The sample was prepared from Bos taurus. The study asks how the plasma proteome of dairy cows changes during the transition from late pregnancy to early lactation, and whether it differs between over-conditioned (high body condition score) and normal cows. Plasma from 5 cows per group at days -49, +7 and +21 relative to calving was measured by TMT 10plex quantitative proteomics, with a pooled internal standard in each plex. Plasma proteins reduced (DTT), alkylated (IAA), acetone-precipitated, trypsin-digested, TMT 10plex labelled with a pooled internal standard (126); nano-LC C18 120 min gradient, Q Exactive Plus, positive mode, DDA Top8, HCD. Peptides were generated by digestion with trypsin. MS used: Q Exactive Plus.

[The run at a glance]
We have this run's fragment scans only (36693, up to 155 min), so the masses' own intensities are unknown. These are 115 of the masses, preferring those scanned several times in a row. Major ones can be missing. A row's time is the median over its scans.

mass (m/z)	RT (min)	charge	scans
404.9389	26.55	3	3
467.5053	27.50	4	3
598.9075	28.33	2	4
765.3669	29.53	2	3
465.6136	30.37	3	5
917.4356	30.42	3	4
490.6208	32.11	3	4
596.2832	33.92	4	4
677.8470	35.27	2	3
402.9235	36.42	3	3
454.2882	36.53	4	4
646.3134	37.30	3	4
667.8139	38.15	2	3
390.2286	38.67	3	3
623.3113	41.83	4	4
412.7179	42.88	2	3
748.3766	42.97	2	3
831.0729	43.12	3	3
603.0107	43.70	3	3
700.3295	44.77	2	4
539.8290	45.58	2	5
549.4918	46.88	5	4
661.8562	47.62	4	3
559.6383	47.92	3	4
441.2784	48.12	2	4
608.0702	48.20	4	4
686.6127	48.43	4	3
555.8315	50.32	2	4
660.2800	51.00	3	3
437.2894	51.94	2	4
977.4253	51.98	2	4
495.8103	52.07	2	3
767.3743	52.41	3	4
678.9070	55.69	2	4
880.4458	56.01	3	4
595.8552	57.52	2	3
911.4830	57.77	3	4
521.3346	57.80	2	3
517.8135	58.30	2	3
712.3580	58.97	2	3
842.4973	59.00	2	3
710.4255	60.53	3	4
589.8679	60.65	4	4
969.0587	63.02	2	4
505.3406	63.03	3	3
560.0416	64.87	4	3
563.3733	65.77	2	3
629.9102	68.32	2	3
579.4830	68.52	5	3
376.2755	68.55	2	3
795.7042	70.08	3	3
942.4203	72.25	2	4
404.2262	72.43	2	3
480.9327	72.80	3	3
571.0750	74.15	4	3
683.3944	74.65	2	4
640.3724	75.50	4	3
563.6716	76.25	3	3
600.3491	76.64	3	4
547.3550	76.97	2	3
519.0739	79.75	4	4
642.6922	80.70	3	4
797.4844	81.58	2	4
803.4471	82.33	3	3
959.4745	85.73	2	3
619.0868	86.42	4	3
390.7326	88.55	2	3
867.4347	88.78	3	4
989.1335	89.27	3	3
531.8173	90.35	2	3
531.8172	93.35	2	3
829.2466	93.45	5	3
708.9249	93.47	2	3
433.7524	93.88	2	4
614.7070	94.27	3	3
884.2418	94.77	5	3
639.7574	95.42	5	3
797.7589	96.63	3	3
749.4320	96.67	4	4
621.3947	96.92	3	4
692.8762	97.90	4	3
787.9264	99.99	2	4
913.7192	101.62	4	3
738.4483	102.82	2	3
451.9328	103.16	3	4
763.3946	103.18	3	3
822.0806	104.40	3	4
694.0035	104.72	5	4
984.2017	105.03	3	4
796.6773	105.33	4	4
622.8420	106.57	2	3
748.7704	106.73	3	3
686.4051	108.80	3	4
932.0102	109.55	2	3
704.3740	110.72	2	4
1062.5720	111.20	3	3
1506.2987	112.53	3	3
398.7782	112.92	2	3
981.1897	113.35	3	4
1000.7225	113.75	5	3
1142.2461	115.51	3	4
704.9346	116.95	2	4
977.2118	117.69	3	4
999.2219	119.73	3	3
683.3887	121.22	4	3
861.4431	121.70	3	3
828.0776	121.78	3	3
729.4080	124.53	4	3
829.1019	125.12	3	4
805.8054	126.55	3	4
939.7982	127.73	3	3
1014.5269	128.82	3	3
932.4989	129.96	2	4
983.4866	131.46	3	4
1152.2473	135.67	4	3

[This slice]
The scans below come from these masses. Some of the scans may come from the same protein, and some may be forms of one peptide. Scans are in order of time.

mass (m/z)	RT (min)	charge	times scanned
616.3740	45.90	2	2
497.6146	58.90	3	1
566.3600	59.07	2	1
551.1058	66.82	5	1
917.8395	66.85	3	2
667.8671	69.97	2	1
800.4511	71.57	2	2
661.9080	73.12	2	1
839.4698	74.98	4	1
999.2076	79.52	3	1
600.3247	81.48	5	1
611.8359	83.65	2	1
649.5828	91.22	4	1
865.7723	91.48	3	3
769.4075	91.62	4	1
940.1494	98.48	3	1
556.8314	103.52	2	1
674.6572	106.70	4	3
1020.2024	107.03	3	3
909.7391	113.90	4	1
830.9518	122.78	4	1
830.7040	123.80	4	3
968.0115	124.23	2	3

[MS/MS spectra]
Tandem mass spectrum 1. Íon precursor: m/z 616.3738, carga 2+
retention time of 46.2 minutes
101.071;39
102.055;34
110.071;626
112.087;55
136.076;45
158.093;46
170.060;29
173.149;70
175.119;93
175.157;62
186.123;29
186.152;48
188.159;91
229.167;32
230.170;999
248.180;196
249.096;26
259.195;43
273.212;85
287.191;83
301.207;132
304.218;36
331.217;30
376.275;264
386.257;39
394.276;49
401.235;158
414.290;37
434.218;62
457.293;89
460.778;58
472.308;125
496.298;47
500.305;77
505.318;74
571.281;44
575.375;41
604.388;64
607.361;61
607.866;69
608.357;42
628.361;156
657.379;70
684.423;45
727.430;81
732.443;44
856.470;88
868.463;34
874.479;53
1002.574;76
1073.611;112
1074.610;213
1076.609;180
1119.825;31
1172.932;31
Marked peaks:
376.275 → y1
505.318 → y2
604.388 → y3
732.443 → y4
287.191 → b1
401.235 → b2
500.305 → b3
628.361 → b4
727.430 → b5
856.470 → b6
259.195 → a1
472.308 → a3
607.361 → parent-H2O^2+
607.866 → parent-NH3^2+
101.071 → immonium Q
102.055 → immonium E
230.170 → intact tag
Candidate sequences: {"[+229.1629]-GNVQVEK[+229.1629]": 0.99}

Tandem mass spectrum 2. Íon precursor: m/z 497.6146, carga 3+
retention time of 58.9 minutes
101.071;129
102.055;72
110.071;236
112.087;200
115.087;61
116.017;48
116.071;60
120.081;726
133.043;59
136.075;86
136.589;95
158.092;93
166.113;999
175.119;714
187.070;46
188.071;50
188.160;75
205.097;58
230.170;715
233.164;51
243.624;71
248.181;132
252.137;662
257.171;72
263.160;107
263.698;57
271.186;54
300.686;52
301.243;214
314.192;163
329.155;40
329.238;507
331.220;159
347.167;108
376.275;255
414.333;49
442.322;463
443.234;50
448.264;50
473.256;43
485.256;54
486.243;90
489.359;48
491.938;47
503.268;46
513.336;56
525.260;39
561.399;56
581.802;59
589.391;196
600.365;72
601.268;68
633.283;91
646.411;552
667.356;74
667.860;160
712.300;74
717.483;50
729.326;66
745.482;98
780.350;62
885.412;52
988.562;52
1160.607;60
Marked peaks:
175.119 → y1
331.220 → y2
166.113 → y2^2+
503.268 → y4
252.137 → y4^2+
525.260 → y9^2+
581.802 → y10^2+
329.238 → b1
442.322 → b2
589.391 → b3
646.411 → b4
745.482 → b5
988.562 → b7
1160.607 → b9
158.092 → y1-NH3
314.192 → y2-NH3
485.256 → y4-H2O
486.243 → y4-NH3
243.624 → y4-NH3^2+
601.268 → y5-NH3
729.326 → y6-NH3
885.412 → y8-NH3
301.243 → a1
561.399 → a3
717.483 → a5
491.938 → parent-NH3^3+
205.097 → int(FG)
329.155 → int(GDR)
101.071 → immonium Q
112.087 → immonium R-NH3
120.081 → immonium F
230.170 → intact tag
Candidate sequences: {"[+229.1629]-VIFGVQDGDRR": 0.99}

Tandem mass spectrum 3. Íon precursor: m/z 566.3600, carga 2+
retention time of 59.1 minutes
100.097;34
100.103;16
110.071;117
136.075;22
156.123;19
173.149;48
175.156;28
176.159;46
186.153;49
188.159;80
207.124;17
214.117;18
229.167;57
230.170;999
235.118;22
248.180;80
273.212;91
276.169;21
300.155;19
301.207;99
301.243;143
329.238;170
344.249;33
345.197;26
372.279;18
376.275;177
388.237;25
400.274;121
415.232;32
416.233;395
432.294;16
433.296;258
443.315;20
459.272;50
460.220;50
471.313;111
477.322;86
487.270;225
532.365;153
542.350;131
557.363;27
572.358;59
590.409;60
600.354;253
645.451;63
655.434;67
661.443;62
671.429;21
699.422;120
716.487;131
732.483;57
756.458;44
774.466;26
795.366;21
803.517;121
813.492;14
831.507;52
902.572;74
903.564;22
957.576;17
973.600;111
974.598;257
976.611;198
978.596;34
Marked peaks:
376.275 → y1
433.296 → y2
532.365 → y3
645.451 → y4
716.487 → y5
831.507 → y6
301.207 → b1
416.233 → b2
487.270 → b3
600.354 → b4
699.422 → b5
273.212 → a1
388.237 → a2
459.272 → a3
572.358 → a4
671.429 → a5
300.155 → int(DAL)
230.170 → intact tag
Candidate sequences: {"[+229.1629]-ADALVGK[+229.1629]": 0.99}
Probably co-isolated: [+229.1629]-VAAALTK[+229.1629] [z=2] - b2 400.274, b3 471.313, y2 477.322, b4 542.350, y3 590.409, b5 655.434, y4 661.443, y5 732.483, y6 803.517

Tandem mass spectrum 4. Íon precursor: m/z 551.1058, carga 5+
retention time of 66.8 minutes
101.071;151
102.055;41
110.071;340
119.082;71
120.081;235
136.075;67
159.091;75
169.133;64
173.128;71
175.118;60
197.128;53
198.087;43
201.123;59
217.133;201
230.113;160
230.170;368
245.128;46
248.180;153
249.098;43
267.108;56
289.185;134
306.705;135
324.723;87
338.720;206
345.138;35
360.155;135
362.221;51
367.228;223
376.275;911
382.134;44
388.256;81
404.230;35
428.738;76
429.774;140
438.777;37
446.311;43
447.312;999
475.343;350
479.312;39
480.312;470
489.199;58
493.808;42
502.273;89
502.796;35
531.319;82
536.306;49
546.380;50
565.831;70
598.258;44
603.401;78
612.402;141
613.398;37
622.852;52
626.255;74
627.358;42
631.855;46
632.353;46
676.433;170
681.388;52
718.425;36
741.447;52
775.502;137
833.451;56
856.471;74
Marked peaks:
376.275 → y1
447.312 → y2
546.380 → y3
603.401 → y4
718.425 → y5
833.451 → y6
367.228 → b1
480.312 → b2
289.185 → b3^2+
676.433 → b4
338.720 → b4^2+
775.502 → b5
388.256 → b5^2+
438.777 → b6^2+
531.319 → b8^2+
631.855 → b10^2+
681.388 → b11^2+
429.774 → b6-H2O^2+
565.831 → b9-H2O^2+
622.852 → b10-H2O^2+
169.133 → int(PV-CO)
173.128 → int(VT-CO)
197.128 → int(PV)
201.123 → int(VT)
230.113 → int(TQ)
345.138 → int(TQD)
101.071 → immonium Q
110.071 → immonium H
230.170 → intact tag
632.353 → b10^2+ isotope
Candidate sequences: {"[+229.1629]-HIPVVTQGSNVQSLTQDDGVAK[+229.1629]": 0.99}

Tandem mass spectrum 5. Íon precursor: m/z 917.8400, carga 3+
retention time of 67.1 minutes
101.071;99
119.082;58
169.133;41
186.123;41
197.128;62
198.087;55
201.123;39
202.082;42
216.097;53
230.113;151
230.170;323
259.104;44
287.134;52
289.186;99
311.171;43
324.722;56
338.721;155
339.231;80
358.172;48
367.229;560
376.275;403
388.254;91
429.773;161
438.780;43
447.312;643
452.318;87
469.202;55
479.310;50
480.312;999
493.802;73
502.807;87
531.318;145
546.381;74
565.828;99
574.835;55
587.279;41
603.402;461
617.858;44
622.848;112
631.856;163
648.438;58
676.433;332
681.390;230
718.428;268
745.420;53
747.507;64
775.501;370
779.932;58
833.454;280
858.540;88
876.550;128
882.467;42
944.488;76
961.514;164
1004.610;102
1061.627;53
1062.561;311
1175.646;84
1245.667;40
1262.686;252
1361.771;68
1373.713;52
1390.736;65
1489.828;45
The same neutral mass as scan 4, at another charge and at about the same time. Recurring here: scan 4's b10^2+, b11^2+, y1, y2, y3, y4, y5 and y6.
Marked peaks:
376.275 → y1
447.312 → y2
546.381 → y3
603.402 → y4
718.428 → y5
833.454 → y6
961.514 → y7
1062.561 → y8
1175.646 → y9
1390.736 → y11
367.229 → b1
480.312 → b2
289.186 → b3^2+
676.433 → b4
338.721 → b4^2+
775.501 → b5
388.254 → b5^2+
876.550 → b6
438.780 → b6^2+
1004.610 → b7
502.807 → b7^2+
1061.627 → b8
531.318 → b8^2+
574.835 → b9^2+
631.856 → b10^2+
1361.771 → b11
681.390 → b11^2+
1489.828 → b12
745.420 → b12^2+
944.488 → y7-NH3
1373.713 → y11-NH3
858.540 → b6-H2O
429.773 → b6-H2O^2+
493.802 → b7-H2O^2+
565.828 → b9-H2O^2+
1245.667 → b10-NH3
622.848 → b10-H2O^2+
779.932 → b13-H2O^2+
339.231 → a1
452.318 → a2
648.438 → a4
747.507 → a5
169.133 → int(PV-CO)
197.128 → int(PV)
198.087 → int(QS-H2O)
201.123 → int(VT)
202.082 → int(SN)
216.097 → int(QS)
230.113 → int(TQ)
259.104 → int(GSN)
287.134 → int(TQG)
358.172 → int(GSNV)
101.071 → immonium Q
230.170 → intact tag
Candidate sequences: {"[+229.1629]-HIPVVTQGSNVQSLTQDDGVAK[+229.1629]": 0.99}

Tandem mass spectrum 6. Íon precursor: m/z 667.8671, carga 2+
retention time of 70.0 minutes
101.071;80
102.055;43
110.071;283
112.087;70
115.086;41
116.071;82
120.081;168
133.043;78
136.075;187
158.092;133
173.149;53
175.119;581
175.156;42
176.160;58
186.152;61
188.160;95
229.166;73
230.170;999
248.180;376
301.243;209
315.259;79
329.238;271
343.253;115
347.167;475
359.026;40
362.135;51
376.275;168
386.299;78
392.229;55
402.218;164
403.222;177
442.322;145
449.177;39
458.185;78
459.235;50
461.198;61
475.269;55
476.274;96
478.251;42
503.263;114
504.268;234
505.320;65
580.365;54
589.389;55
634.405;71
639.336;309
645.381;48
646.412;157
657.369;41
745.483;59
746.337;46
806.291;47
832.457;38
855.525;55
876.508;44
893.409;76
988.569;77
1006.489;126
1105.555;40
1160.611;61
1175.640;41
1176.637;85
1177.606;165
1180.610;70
Relative to scan 2, the neutral mass is about 156.10 Da lighter. Shared peaks include that scan's b1, b2, b3, b4, b5, b7, b9 and y1. Moved by the same mass: that scan's y4 to 347.167 (y3 here).
Marked peaks:
175.119 → y1
347.167 → y3
746.337 → y7
893.409 → y8
1006.489 → y9
329.238 → b1
442.322 → b2
589.389 → b3
646.412 → b4
745.483 → b5
988.569 → b7
1160.611 → b9
158.092 → y1-NH3
855.525 → b6-H2O
301.243 → a1
101.071 → immonium Q
112.087 → immonium R-NH3
120.081 → immonium F
230.170 → intact tag
Candidate sequences: {"[+229.1629]-VIFGVQDGDR": 0.99}

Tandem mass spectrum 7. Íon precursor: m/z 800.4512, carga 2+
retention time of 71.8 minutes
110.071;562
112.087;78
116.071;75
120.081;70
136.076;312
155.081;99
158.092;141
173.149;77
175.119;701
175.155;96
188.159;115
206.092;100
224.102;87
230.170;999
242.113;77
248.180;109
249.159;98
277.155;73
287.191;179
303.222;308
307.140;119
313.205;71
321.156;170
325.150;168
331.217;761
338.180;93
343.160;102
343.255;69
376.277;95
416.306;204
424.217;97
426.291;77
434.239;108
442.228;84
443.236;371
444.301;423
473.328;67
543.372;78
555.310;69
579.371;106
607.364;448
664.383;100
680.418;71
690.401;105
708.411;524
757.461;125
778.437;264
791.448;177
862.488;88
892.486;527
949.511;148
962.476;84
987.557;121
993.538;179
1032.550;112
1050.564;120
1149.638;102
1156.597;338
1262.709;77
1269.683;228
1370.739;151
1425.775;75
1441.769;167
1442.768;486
Marked peaks:
175.119 → y1
338.180 → y2
892.486 → y8
993.538 → y9
1156.597 → y10
1269.683 → y11
331.217 → b1
444.301 → b2
607.364 → b3
708.411 → b4
862.488 → b6
949.511 → b7
1050.564 → b8
1149.638 → b9
1262.709 → b10
1425.775 → b11
158.092 → y1-NH3
321.156 → y2-NH3
434.239 → y3-NH3
426.291 → b2-H2O
690.401 → b4-H2O
1032.550 → b8-H2O
303.222 → a1
416.306 → a2
579.371 → a3
680.418 → a4
791.448 → parent-H2O^2+
155.081 → int(PG)
224.102 → int(PGS-H2O)
242.113 → int(PGS)
249.159 → int(IY-CO)
277.155 → int(IY)
343.160 → int(TPGS)
442.228 → int(PGSTV)
555.310 → int(PGSTVL)
112.087 → immonium R-NH3
136.076 → immonium Y
230.170 → intact tag
Candidate sequences: {"[+229.1629]-TIYTPGSTVLYR": 0.99}

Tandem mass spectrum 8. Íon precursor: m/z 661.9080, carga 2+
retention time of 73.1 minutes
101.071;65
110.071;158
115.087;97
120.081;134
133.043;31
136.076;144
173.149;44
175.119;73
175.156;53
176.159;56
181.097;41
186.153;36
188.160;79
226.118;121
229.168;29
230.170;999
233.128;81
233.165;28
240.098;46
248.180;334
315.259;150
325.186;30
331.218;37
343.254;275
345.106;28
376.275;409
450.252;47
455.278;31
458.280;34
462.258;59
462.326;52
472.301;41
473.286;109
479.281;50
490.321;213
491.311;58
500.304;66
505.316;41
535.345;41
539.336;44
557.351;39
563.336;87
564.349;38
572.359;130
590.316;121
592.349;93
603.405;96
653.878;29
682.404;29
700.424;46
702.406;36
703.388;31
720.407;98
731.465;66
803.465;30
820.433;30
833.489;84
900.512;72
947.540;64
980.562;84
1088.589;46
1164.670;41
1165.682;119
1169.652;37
Marked peaks:
376.275 → y1
592.349 → y3
720.407 → y4
833.489 → y5
980.562 → y6
343.254 → b1
490.321 → b2
603.405 → b3
731.465 → b4
947.540 → b6
473.286 → y2-H2O
703.388 → y4-NH3
315.259 → a1
462.326 → a2
101.071 → immonium Q
120.081 → immonium F
230.170 → intact tag
Candidate sequences: {"[+229.1629]-LFIQTDK[+229.1629]": 0.98}

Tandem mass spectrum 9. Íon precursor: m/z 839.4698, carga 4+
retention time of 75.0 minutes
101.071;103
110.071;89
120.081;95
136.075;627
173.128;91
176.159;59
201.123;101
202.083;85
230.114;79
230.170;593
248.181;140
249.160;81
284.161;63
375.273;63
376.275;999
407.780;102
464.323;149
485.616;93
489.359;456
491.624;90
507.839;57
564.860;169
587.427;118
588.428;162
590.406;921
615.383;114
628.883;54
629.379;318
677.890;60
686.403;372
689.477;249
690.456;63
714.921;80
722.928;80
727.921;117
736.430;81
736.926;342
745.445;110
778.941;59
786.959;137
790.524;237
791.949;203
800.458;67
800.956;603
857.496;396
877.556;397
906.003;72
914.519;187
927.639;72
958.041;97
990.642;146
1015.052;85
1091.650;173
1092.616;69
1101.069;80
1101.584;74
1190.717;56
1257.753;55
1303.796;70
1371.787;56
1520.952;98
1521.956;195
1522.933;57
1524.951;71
Marked peaks:
376.275 → y1
489.359 → y2
590.406 → y3
689.477 → y4
790.524 → y5
877.556 → y6
990.642 → y7
587.427 → b1
407.780 → b3^2+
927.639 → b4
464.323 → b4^2+
507.839 → b5^2+
564.860 → b6^2+
1257.753 → b7
629.379 → b7^2+
1371.787 → b8
686.403 → b8^2+
736.926 → b9^2+
800.956 → b10^2+
857.496 → b11^2+
914.519 → b12^2+
958.041 → b13^2+
1015.052 → b14^2+
677.890 → b8-NH3^2+
727.921 → b9-H2O^2+
791.949 → b10-H2O^2+
906.003 → b12-NH3^2+
173.128 → int(LS-CO)
201.123 → int(LS)
202.083 → int(SN)
230.114 → int(TQ)
101.071 → immonium Q
136.075 → immonium Y
230.170 → intact tag
588.428 → b1 isotope
Candidate sequences: {"[+229.1629]-K[+229.1629]QVLSNENTQLNSNN[+0.9840]GYLSTVTIK[+229.1629] via the M+1 peak": 0.80, "[+229.1629]-K[+229.1629]QVLSNENTQLNSN[+0.9840]NGYLSTVTIK[+229.1629] via the M+1 peak": 0.05}

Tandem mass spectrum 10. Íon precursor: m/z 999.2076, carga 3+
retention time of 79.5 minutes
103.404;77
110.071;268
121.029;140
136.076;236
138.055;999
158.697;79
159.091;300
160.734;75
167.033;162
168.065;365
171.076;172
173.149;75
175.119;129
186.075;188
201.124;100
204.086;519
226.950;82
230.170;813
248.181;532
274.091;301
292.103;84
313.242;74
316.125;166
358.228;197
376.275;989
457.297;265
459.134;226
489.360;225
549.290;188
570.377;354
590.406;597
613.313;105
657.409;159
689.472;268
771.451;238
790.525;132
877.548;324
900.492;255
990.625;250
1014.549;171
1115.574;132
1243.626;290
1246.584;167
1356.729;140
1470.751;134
Marked peaks:
376.275 → y1
489.360 → y2
590.406 → y3
689.472 → y4
790.525 → y5
877.548 → y6
990.625 → y7
358.228 → b1
457.297 → b2
570.377 → b3
657.409 → b4
771.451 → b5
900.492 → b6
1014.549 → b7
1115.574 → b8
1243.626 → b9
1356.729 → b10
1470.751 → b11
201.124 → int(LS)
316.125 → int(NSN)
136.076 → immonium Y
230.170 → intact tag
Candidate sequences: {"[+229.1629]-QVLSNENTQLNSNNGYLSTVTIK[+229.1629]": 0.99}

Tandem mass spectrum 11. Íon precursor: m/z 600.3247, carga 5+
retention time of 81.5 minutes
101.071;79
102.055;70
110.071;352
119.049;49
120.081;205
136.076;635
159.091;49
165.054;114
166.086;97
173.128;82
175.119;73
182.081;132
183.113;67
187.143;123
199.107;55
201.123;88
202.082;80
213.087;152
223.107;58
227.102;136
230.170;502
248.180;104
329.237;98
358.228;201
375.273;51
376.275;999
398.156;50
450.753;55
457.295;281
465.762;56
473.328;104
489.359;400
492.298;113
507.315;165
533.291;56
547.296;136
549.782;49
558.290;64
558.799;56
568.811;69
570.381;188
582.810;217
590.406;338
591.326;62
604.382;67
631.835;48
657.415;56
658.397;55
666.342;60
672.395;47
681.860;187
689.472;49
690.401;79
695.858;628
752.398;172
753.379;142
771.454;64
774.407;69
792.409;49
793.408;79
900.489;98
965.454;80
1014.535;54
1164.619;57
Marked peaks:
376.275 → y1
489.359 → y2
590.406 → y3
689.472 → y4
358.228 → b1
457.295 → b2
570.381 → b3
657.415 → b4
771.454 → b5
900.489 → b6
1014.535 → b7
101.071 → immonium Q
102.055 → immonium E
136.076 → immonium Y
230.170 → intact tag
Candidate sequences: {"[+229.1629]-QVLSNENTQLNSNN[+0.9840]GYLSTVTIK[+229.1629] via the M+1 peak": 0.60, "[+229.1629]-QVLSNENTQLN[+0.9840]SNNGYLSTVTIK[+229.1629] via the M+1 peak": 0.15, "[+229.1629]-QVLSNENTQLNSN[+0.9840]NGYLSTVTIK[+229.1629] via the M+1 peak": 0.10}

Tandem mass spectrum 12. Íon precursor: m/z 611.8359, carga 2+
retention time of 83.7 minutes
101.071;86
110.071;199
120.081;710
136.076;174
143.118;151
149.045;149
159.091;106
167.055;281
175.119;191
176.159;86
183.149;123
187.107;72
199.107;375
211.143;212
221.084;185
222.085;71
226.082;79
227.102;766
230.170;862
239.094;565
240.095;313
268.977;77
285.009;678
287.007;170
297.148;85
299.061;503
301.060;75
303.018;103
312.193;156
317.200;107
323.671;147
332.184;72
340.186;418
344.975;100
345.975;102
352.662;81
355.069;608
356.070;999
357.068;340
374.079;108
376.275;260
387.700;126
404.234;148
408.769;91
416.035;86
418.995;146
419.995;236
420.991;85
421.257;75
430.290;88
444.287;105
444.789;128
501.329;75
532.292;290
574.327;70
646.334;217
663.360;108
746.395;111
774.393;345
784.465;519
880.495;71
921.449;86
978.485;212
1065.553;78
Marked peaks:
317.200 → b1
404.234 → b2
532.292 → b3
646.334 → b4
774.393 → b5
978.485 → b7
746.395 → a5
101.071 → immonium Q
120.081 → immonium F
230.170 → intact tag
Candidate sequences: {"[+229.1629]-SSQNQFGIL": 0.85}

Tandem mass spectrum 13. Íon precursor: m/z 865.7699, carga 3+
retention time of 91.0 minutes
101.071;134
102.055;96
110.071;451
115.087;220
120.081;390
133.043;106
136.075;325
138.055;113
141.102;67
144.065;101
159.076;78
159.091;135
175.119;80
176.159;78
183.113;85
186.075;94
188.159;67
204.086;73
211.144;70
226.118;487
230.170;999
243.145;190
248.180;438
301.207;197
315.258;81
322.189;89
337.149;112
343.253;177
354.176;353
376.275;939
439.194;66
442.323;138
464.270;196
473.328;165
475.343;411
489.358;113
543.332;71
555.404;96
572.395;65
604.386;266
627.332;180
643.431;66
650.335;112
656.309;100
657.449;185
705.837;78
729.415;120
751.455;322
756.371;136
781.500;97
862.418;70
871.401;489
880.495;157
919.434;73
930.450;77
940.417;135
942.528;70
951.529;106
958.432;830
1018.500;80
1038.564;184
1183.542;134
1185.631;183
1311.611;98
Marked peaks:
376.275 → y1
475.343 → y2
604.386 → y3
751.455 → y4
880.495 → y5
951.529 → y6
1038.564 → y7
1185.631 → y8
301.207 → b1
464.270 → b2
627.332 → b3
756.371 → b4
871.401 → b5
958.432 → b6
1183.542 → b8
1311.611 → b9
940.417 → b6-H2O
159.076 → int(SA)
226.118 → int(PQ)
354.176 → int(PQQ)
101.071 → immonium Q
102.055 → immonium E
120.081 → immonium F
136.075 → immonium Y
230.170 → intact tag
Candidate sequences: {"[+229.1629]-AYYEDSPQQVFSAEFEVK[+229.1629]": 0.99}

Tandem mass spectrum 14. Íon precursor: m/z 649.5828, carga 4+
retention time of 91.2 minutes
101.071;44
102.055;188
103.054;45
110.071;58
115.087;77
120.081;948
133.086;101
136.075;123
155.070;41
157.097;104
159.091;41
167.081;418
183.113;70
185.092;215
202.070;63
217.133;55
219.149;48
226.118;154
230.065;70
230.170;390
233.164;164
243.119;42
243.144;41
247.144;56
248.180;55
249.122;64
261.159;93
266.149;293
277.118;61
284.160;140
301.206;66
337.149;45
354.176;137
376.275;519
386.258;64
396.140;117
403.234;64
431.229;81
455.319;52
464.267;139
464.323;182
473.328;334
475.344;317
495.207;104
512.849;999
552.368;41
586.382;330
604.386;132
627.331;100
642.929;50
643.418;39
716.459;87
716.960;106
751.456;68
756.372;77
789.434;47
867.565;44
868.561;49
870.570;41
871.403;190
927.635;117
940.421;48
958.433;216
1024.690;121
Same neutral mass as scan 13, in a different charge state and at about the same time. The peaks in common include scan 13's b3, b4, b5, b6, y1, y2, y3 and y4.
Marked peaks:
376.275 → y1
475.344 → y2
604.386 → y3
751.456 → y4
301.206 → b1
464.267 → b2
627.331 → b3
756.372 → b4
871.403 → b5
958.433 → b6
940.421 → b6-H2O
354.176 → int(PQQ)
101.071 → immonium Q
102.055 → immonium E
120.081 → immonium F
136.075 → immonium Y
230.170 → intact tag
Candidate sequences: {"[+229.1629]-AYYEDSPQQVFSAEFEVK[+229.1629]": 0.99}

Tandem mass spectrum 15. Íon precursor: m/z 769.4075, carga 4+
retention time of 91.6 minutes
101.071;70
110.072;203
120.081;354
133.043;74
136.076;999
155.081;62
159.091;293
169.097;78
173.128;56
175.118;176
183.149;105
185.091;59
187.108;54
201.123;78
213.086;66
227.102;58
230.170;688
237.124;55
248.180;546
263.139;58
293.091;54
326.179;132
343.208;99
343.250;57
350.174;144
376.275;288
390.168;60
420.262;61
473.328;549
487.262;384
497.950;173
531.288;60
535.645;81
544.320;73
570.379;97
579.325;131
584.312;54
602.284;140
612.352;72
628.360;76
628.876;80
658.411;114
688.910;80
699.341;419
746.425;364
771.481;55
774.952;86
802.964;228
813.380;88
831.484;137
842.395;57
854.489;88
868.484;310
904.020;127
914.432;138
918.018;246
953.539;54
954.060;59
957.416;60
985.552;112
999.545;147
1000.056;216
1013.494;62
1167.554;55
Marked peaks:
175.118 → y1
343.208 → y3
487.262 → y5
602.284 → y6
699.341 → y7
350.174 → y7^2+
813.380 → y8
914.432 → y9
1013.494 → y10
326.179 → y3-NH3
120.081 → immonium F
136.076 → immonium Y
230.170 → intact tag
Candidate sequences: {"[+229.1629]-FFK[+229.1629]PAM[+15.9949]PFDLMVYVTNPDGSPAR": 0.45, "[+229.1629]-FFK[+229.1629]PAMPFDLM[+15.9949]VYVTNPDGSPAR": 0.40}

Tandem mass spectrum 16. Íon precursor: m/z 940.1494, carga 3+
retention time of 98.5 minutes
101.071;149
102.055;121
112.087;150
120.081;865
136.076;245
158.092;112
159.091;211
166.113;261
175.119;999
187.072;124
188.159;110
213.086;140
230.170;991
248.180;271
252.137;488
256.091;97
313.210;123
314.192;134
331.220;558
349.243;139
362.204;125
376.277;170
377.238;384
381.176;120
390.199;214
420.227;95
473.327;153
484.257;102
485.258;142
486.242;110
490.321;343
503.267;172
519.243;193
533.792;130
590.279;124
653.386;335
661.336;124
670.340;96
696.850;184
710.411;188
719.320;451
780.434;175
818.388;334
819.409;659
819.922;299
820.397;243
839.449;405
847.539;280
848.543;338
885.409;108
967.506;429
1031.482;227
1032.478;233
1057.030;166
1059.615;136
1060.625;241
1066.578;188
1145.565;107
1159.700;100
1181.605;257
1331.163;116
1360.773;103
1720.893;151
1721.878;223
Relative to scan 2, this peptide measures about 1327.60 Da heavier. Shared peaks include that scan's y1, y2, y2^2+, y4 and y4^2+.
Marked peaks:
175.119 → y1
331.220 → y2
166.113 → y2^2+
503.267 → y4
252.137 → y4^2+
377.238 → b1
490.321 → b2
653.386 → b3
710.411 → b4
839.449 → b5
967.506 → b6
1066.578 → b7
1181.605 → b8
158.092 → y1-NH3
313.210 → y2-H2O
314.192 → y2-NH3
485.258 → y4-H2O
486.242 → y4-NH3
885.409 → y8-NH3
1032.478 → y9-NH3
1145.565 → y10-NH3
349.243 → a1
187.072 → int(GE)
101.071 → immonium Q
102.055 → immonium E
112.087 → immonium R-NH3
120.081 → immonium F
136.076 → immonium Y
230.170 → intact tag
Candidate sequences: {"[+229.1629]-FLYGEQVDGTAFVIFGVQDGDRR": 0.99}
Probably co-isolated: [+229.1629]-C[+57.0215]EAEVPDVSFLLLR [z=2] - b2 519.243, b3 590.279, b4 719.320, b5 818.388, y7 847.539, y9 1059.615

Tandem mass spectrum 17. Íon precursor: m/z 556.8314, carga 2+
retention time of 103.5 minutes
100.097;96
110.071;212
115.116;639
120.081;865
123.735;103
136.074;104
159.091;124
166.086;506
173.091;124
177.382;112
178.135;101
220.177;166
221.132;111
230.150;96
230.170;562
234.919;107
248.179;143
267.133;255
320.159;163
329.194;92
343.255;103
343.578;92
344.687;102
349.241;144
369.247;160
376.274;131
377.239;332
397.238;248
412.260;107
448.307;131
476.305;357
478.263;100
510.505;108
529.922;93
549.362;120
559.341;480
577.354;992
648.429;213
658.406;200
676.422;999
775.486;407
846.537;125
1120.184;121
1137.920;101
Marked peaks:
166.086 → y1
267.133 → y2
377.239 → b1
476.305 → b2
577.354 → b3
676.422 → b4
775.486 → b5
320.159 → y3-H2O
559.341 → b3-H2O
658.406 → b4-H2O
349.241 → a1
448.307 → a2
549.362 → a3
648.429 → a4
173.091 → int(AT)
120.081 → immonium F
230.170 → intact tag
Candidate sequences: {"[+229.1629]-FVTVVATF": 0.99}

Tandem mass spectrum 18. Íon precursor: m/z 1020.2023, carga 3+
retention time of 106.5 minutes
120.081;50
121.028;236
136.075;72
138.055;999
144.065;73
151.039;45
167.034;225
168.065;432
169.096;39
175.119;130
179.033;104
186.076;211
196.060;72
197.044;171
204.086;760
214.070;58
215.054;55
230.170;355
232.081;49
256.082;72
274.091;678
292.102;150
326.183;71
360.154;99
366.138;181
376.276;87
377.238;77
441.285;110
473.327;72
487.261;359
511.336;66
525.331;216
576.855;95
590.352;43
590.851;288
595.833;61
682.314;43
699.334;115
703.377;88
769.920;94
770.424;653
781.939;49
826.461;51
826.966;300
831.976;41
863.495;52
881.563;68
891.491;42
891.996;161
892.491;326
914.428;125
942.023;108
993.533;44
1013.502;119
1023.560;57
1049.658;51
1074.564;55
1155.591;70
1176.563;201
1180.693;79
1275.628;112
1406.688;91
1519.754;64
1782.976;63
Marked peaks:
175.119 → y1
487.261 → y5
699.334 → y7
914.428 → y9
1013.502 → y10
1176.563 → y11
1275.628 → y12
1519.754 → y14
377.238 → b1
881.563 → b3
441.285 → b3^2+
1049.658 → b5
525.331 → b5^2+
1180.693 → b6
590.851 → b6^2+
770.424 → b9^2+
826.966 → b10^2+
892.491 → b11^2+
942.023 → b12^2+
1023.560 → b13^2+
326.183 → y3-NH3
682.314 → y7-NH3
360.154 → int(PFD)
120.081 → immonium F
136.075 → immonium Y
230.170 → intact tag
Candidate sequences: {"[+229.1629]-FFK[+229.1629]PAMPFDLMVYVTNPDGSPAR": 0.99}

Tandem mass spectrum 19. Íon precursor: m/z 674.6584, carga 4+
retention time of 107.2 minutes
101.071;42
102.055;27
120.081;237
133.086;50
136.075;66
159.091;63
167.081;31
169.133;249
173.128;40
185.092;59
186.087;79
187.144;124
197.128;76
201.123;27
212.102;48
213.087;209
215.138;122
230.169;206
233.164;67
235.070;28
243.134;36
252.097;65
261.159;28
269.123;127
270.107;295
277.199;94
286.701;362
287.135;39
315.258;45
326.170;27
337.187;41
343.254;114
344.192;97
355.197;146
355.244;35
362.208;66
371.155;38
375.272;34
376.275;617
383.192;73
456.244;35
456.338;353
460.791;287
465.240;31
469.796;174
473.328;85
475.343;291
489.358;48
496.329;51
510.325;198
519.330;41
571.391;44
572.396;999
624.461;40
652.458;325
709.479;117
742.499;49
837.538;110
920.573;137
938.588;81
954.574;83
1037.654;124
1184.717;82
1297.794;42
Marked peaks:
376.275 → y1
475.343 → y2
572.396 → y3
286.701 → y3^2+
742.499 → y5
954.574 → y7
343.254 → b1
456.338 → b2
652.458 → b4
709.479 → b5
837.538 → b6
938.588 → b7
1037.654 → b8
1184.717 → b9
1297.794 → b10
920.573 → b7-H2O
315.258 → a1
624.461 → a4
169.133 → int(PV-CO)
173.128 → int(TV-CO)
185.092 → int(PD-CO)
186.087 → int(GQ)
187.144 → int(IT-CO)
197.128 → int(PV)
201.123 → int(TV)
213.087 → int(PD)
215.138 → int(IT)
233.164 → int(FI-CO)
243.134 → int(IE)
261.159 → int(FI)
269.123 → int(GQT-H2O)
270.107 → int(PDG)
287.135 → int(GQT)
362.208 → int(FIT)
371.155 → int(TPDG)
383.192 → int(PDGI)
101.071 → immonium Q
102.055 → immonium E
120.081 → immonium F
230.169 → intact tag
Candidate sequences: {"[+229.1629]-LLPVGQTVFITIETPDGIPVK[+229.1629]": 0.99}

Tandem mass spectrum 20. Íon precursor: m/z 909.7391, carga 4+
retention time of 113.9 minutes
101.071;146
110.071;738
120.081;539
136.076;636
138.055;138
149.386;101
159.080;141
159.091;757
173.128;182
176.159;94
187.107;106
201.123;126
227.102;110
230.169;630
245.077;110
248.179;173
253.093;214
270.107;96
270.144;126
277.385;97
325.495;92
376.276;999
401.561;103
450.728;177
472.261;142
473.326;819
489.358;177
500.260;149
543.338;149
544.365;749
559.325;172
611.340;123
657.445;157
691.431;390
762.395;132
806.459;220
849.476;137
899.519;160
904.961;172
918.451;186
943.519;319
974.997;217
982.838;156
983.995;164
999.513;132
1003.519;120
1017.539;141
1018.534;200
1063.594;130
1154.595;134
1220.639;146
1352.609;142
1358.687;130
Marked peaks:
376.276 → y1
544.365 → y3
691.431 → y4
806.459 → y5
943.519 → y6
472.261 → y6^2+
559.325 → b3
918.451 → b6
1017.539 → b7
904.961 → b15^2+
983.995 → b17^2+
999.513 → b7-H2O
974.997 → b17-H2O^2+
173.128 → int(TV-CO)
187.107 → int(VS)
201.123 → int(TV)
253.093 → int(HD)
101.071 → immonium Q
110.071 → immonium H
120.081 → immonium F
230.169 → intact tag
Candidate sequences: {"[+229.1629]-LESEETVVLEAHGGQGTIQVSVTVHDFPAK[+229.1629]": 0.90}

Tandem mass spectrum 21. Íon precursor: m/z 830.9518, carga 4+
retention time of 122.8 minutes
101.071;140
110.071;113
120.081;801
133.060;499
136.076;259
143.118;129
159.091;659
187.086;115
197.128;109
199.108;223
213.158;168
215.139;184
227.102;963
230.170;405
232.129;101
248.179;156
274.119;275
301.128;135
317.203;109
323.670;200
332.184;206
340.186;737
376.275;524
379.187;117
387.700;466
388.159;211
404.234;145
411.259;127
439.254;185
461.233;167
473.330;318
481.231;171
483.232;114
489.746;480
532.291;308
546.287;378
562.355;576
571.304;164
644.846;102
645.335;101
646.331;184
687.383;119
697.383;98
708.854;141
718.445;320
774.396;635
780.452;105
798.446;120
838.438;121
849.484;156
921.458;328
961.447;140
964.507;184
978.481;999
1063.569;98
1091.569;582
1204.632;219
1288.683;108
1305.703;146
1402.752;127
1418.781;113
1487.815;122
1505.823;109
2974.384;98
Compared with scan 12, this peptide measures about 2098.12 Da heavier. Recurring here: scan 12's b1, b2, b3, b4, b5 and b7.
Marked peaks:
376.275 → y1
562.355 → y2
718.445 → y4
849.484 → y5
964.507 → y6
1063.569 → y7
1402.752 → y10
317.203 → b1
404.234 → b2
532.291 → b3
646.331 → b4
774.396 → b5
921.458 → b6
978.481 → b7
1091.569 → b8
1204.632 → b9
1305.703 → b10
1418.781 → b11
1505.823 → b12
644.846 → y9-NH3^2+
961.447 → b7-NH3
1288.683 → b10-NH3
1487.815 → b12-H2O
197.128 → int(LT-H2O)
199.108 → int(PE-CO)
213.158 → int(LV)
215.139 → int(LT)
227.102 → int(PE)
274.119 → int(SW)
301.128 → int(WN)
340.186 → int(IPE)
388.159 → int(SWN)
439.254 → int(PELV)
101.071 → immonium Q
120.081 → immonium F
159.091 → immonium W
230.170 → intact tag
Candidate sequences: {"[+229.1629]-SSQNQFGILTLSWNIPELVN[+0.9840]MGVWK[+229.1629]": 0.98}

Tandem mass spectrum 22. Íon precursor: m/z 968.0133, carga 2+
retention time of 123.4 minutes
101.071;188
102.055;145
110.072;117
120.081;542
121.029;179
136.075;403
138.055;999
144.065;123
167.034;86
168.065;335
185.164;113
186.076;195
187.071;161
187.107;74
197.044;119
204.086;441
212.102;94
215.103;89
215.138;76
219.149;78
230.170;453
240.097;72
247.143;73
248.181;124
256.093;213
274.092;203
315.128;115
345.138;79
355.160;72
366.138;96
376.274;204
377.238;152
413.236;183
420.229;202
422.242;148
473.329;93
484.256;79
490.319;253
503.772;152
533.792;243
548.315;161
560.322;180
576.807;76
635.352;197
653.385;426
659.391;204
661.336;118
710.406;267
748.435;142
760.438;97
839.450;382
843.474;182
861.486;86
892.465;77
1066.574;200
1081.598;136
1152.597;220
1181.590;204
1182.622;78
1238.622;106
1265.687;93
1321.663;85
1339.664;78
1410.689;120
Compared with scan 16, this peptide measures about 883.41 Da lighter. Shared peaks include scan 16's b1, b2, b3, b4, b5, b7 and b8.
Marked peaks:
377.238 → b1
490.319 → b2
653.385 → b3
710.406 → b4
839.450 → b5
1066.574 → b7
1181.590 → b8
1238.622 → b9
1339.664 → b10
1321.663 → b10-H2O
315.128 → int(GEQ)
345.138 → int(DGTA)
101.071 → immonium Q
102.055 → immonium E
120.081 → immonium F
136.075 → immonium Y
230.170 → intact tag
Candidate sequences: {"[+229.1629]-FLYGEQVDGTAFVIF": 0.99}

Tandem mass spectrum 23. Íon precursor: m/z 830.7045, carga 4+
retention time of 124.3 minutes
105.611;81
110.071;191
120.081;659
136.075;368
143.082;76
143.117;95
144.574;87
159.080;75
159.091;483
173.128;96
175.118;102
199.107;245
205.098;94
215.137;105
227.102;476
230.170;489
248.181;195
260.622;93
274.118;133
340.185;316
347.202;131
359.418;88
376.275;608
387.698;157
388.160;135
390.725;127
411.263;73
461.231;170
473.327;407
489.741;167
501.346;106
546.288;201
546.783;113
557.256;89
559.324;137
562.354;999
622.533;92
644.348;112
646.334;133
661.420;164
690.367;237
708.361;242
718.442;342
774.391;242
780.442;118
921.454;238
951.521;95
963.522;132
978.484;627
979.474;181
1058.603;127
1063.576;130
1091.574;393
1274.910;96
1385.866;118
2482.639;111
Compared with scan 21, this peptide measures about 0.99 Da lighter. Shared peaks include scan 21's b4, b5, b6, b7, b8, y1, y2 and y4. Moved by the same mass: that scan's y6 to 963.522.
Marked peaks:
376.275 → y1
562.354 → y2
661.420 → y3
718.442 → y4
963.522 → y6
951.521 → y14^2+
646.334 → b4
774.391 → b5
921.454 → b6
978.484 → b7
1091.574 → b8
644.348 → y9-NH3^2+
1063.576 → a8
199.107 → int(PE-CO)
205.098 → int(FG)
215.137 → int(LT)
227.102 → int(PE)
274.118 → int(SW)
340.185 → int(IPE)
388.160 → int(SWN)
120.081 → immonium F
159.091 → immonium W
230.170 → intact tag
Candidate sequences: {"[+229.1629]-SSQNQFGILTLSWNIPELVNMGVWK[+229.1629]": 0.90}

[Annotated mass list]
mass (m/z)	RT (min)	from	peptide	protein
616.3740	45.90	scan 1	[+229.1629]-GNVQVEK[+229.1629]	C3
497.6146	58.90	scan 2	[+229.1629]-VIFGVQDGDRR	C3
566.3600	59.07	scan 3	[+229.1629]-ADALVGK[+229.1629]	C3
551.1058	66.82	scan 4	[+229.1629]-HIPVVTQGSNVQSLTQDDGVAK[+229.1629]	C3
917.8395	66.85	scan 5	[+229.1629]-HIPVVTQGSNVQSLTQDDGVAK[+229.1629]	C3
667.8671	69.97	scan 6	[+229.1629]-VIFGVQDGDR	C3
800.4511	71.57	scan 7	[+229.1629]-TIYTPGSTVLYR	C3
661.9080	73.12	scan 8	[+229.1629]-LFIQTDK[+229.1629]	C3
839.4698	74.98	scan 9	[+229.1629]-K[+229.1629]QVLSNENTQLNSNN[+0.9840]GYLSTVTIK[+229.1629] via the M+1 peak (uncertain)	C3
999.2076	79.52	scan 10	[+229.1629]-QVLSNENTQLNSNNGYLSTVTIK[+229.1629]	C3
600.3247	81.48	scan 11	[+229.1629]-QVLSNENTQLNSNN[+0.9840]GYLSTVTIK[+229.1629] via the M+1 peak (uncertain)	C3
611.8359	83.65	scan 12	[+229.1629]-SSQNQFGIL	C3
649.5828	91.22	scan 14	[+229.1629]-AYYEDSPQQVFSAEFEVK[+229.1629]	C3
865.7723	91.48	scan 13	[+229.1629]-AYYEDSPQQVFSAEFEVK[+229.1629]	C3
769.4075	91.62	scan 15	[+229.1629]-FFK[+229.1629]PAM[+15.9949]PFDLMVYVTNPDGSPAR (site uncertain)	C3
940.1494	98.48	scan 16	[+229.1629]-FLYGEQVDGTAFVIFGVQDGDRR	C3
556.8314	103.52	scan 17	[+229.1629]-FVTVVATF	C3
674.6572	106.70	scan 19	[+229.1629]-LLPVGQTVFITIETPDGIPVK[+229.1629]	C3
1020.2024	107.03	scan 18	[+229.1629]-FFK[+229.1629]PAMPFDLMVYVTNPDGSPAR	C3
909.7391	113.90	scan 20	[+229.1629]-LESEETVVLEAHGGQGTIQVSVTVHDFPAK[+229.1629]	C3
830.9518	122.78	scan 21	[+229.1629]-SSQNQFGILTLSWNIPELVN[+0.9840]MGVWK[+229.1629]	C3
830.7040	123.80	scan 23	[+229.1629]-SSQNQFGILTLSWNIPELVNMGVWK[+229.1629]	C3
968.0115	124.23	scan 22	[+229.1629]-FLYGEQVDGTAFVIF	C3

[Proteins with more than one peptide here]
- Scans 1, 2, 3, 4, 5, 6, 7, 8, 9, 10, 11, 12, 13, 14, 15, 16, 17, 18, 19, 20, 21, 22 and 23: 18 peptides of Complement C3 (C3, Q2UVX4). These scans cover residues 36-89, 104-118, 129-147, 155-175, 180-204, 207-224, 258-280, 315-321 and 362-406 of its 1661 residues.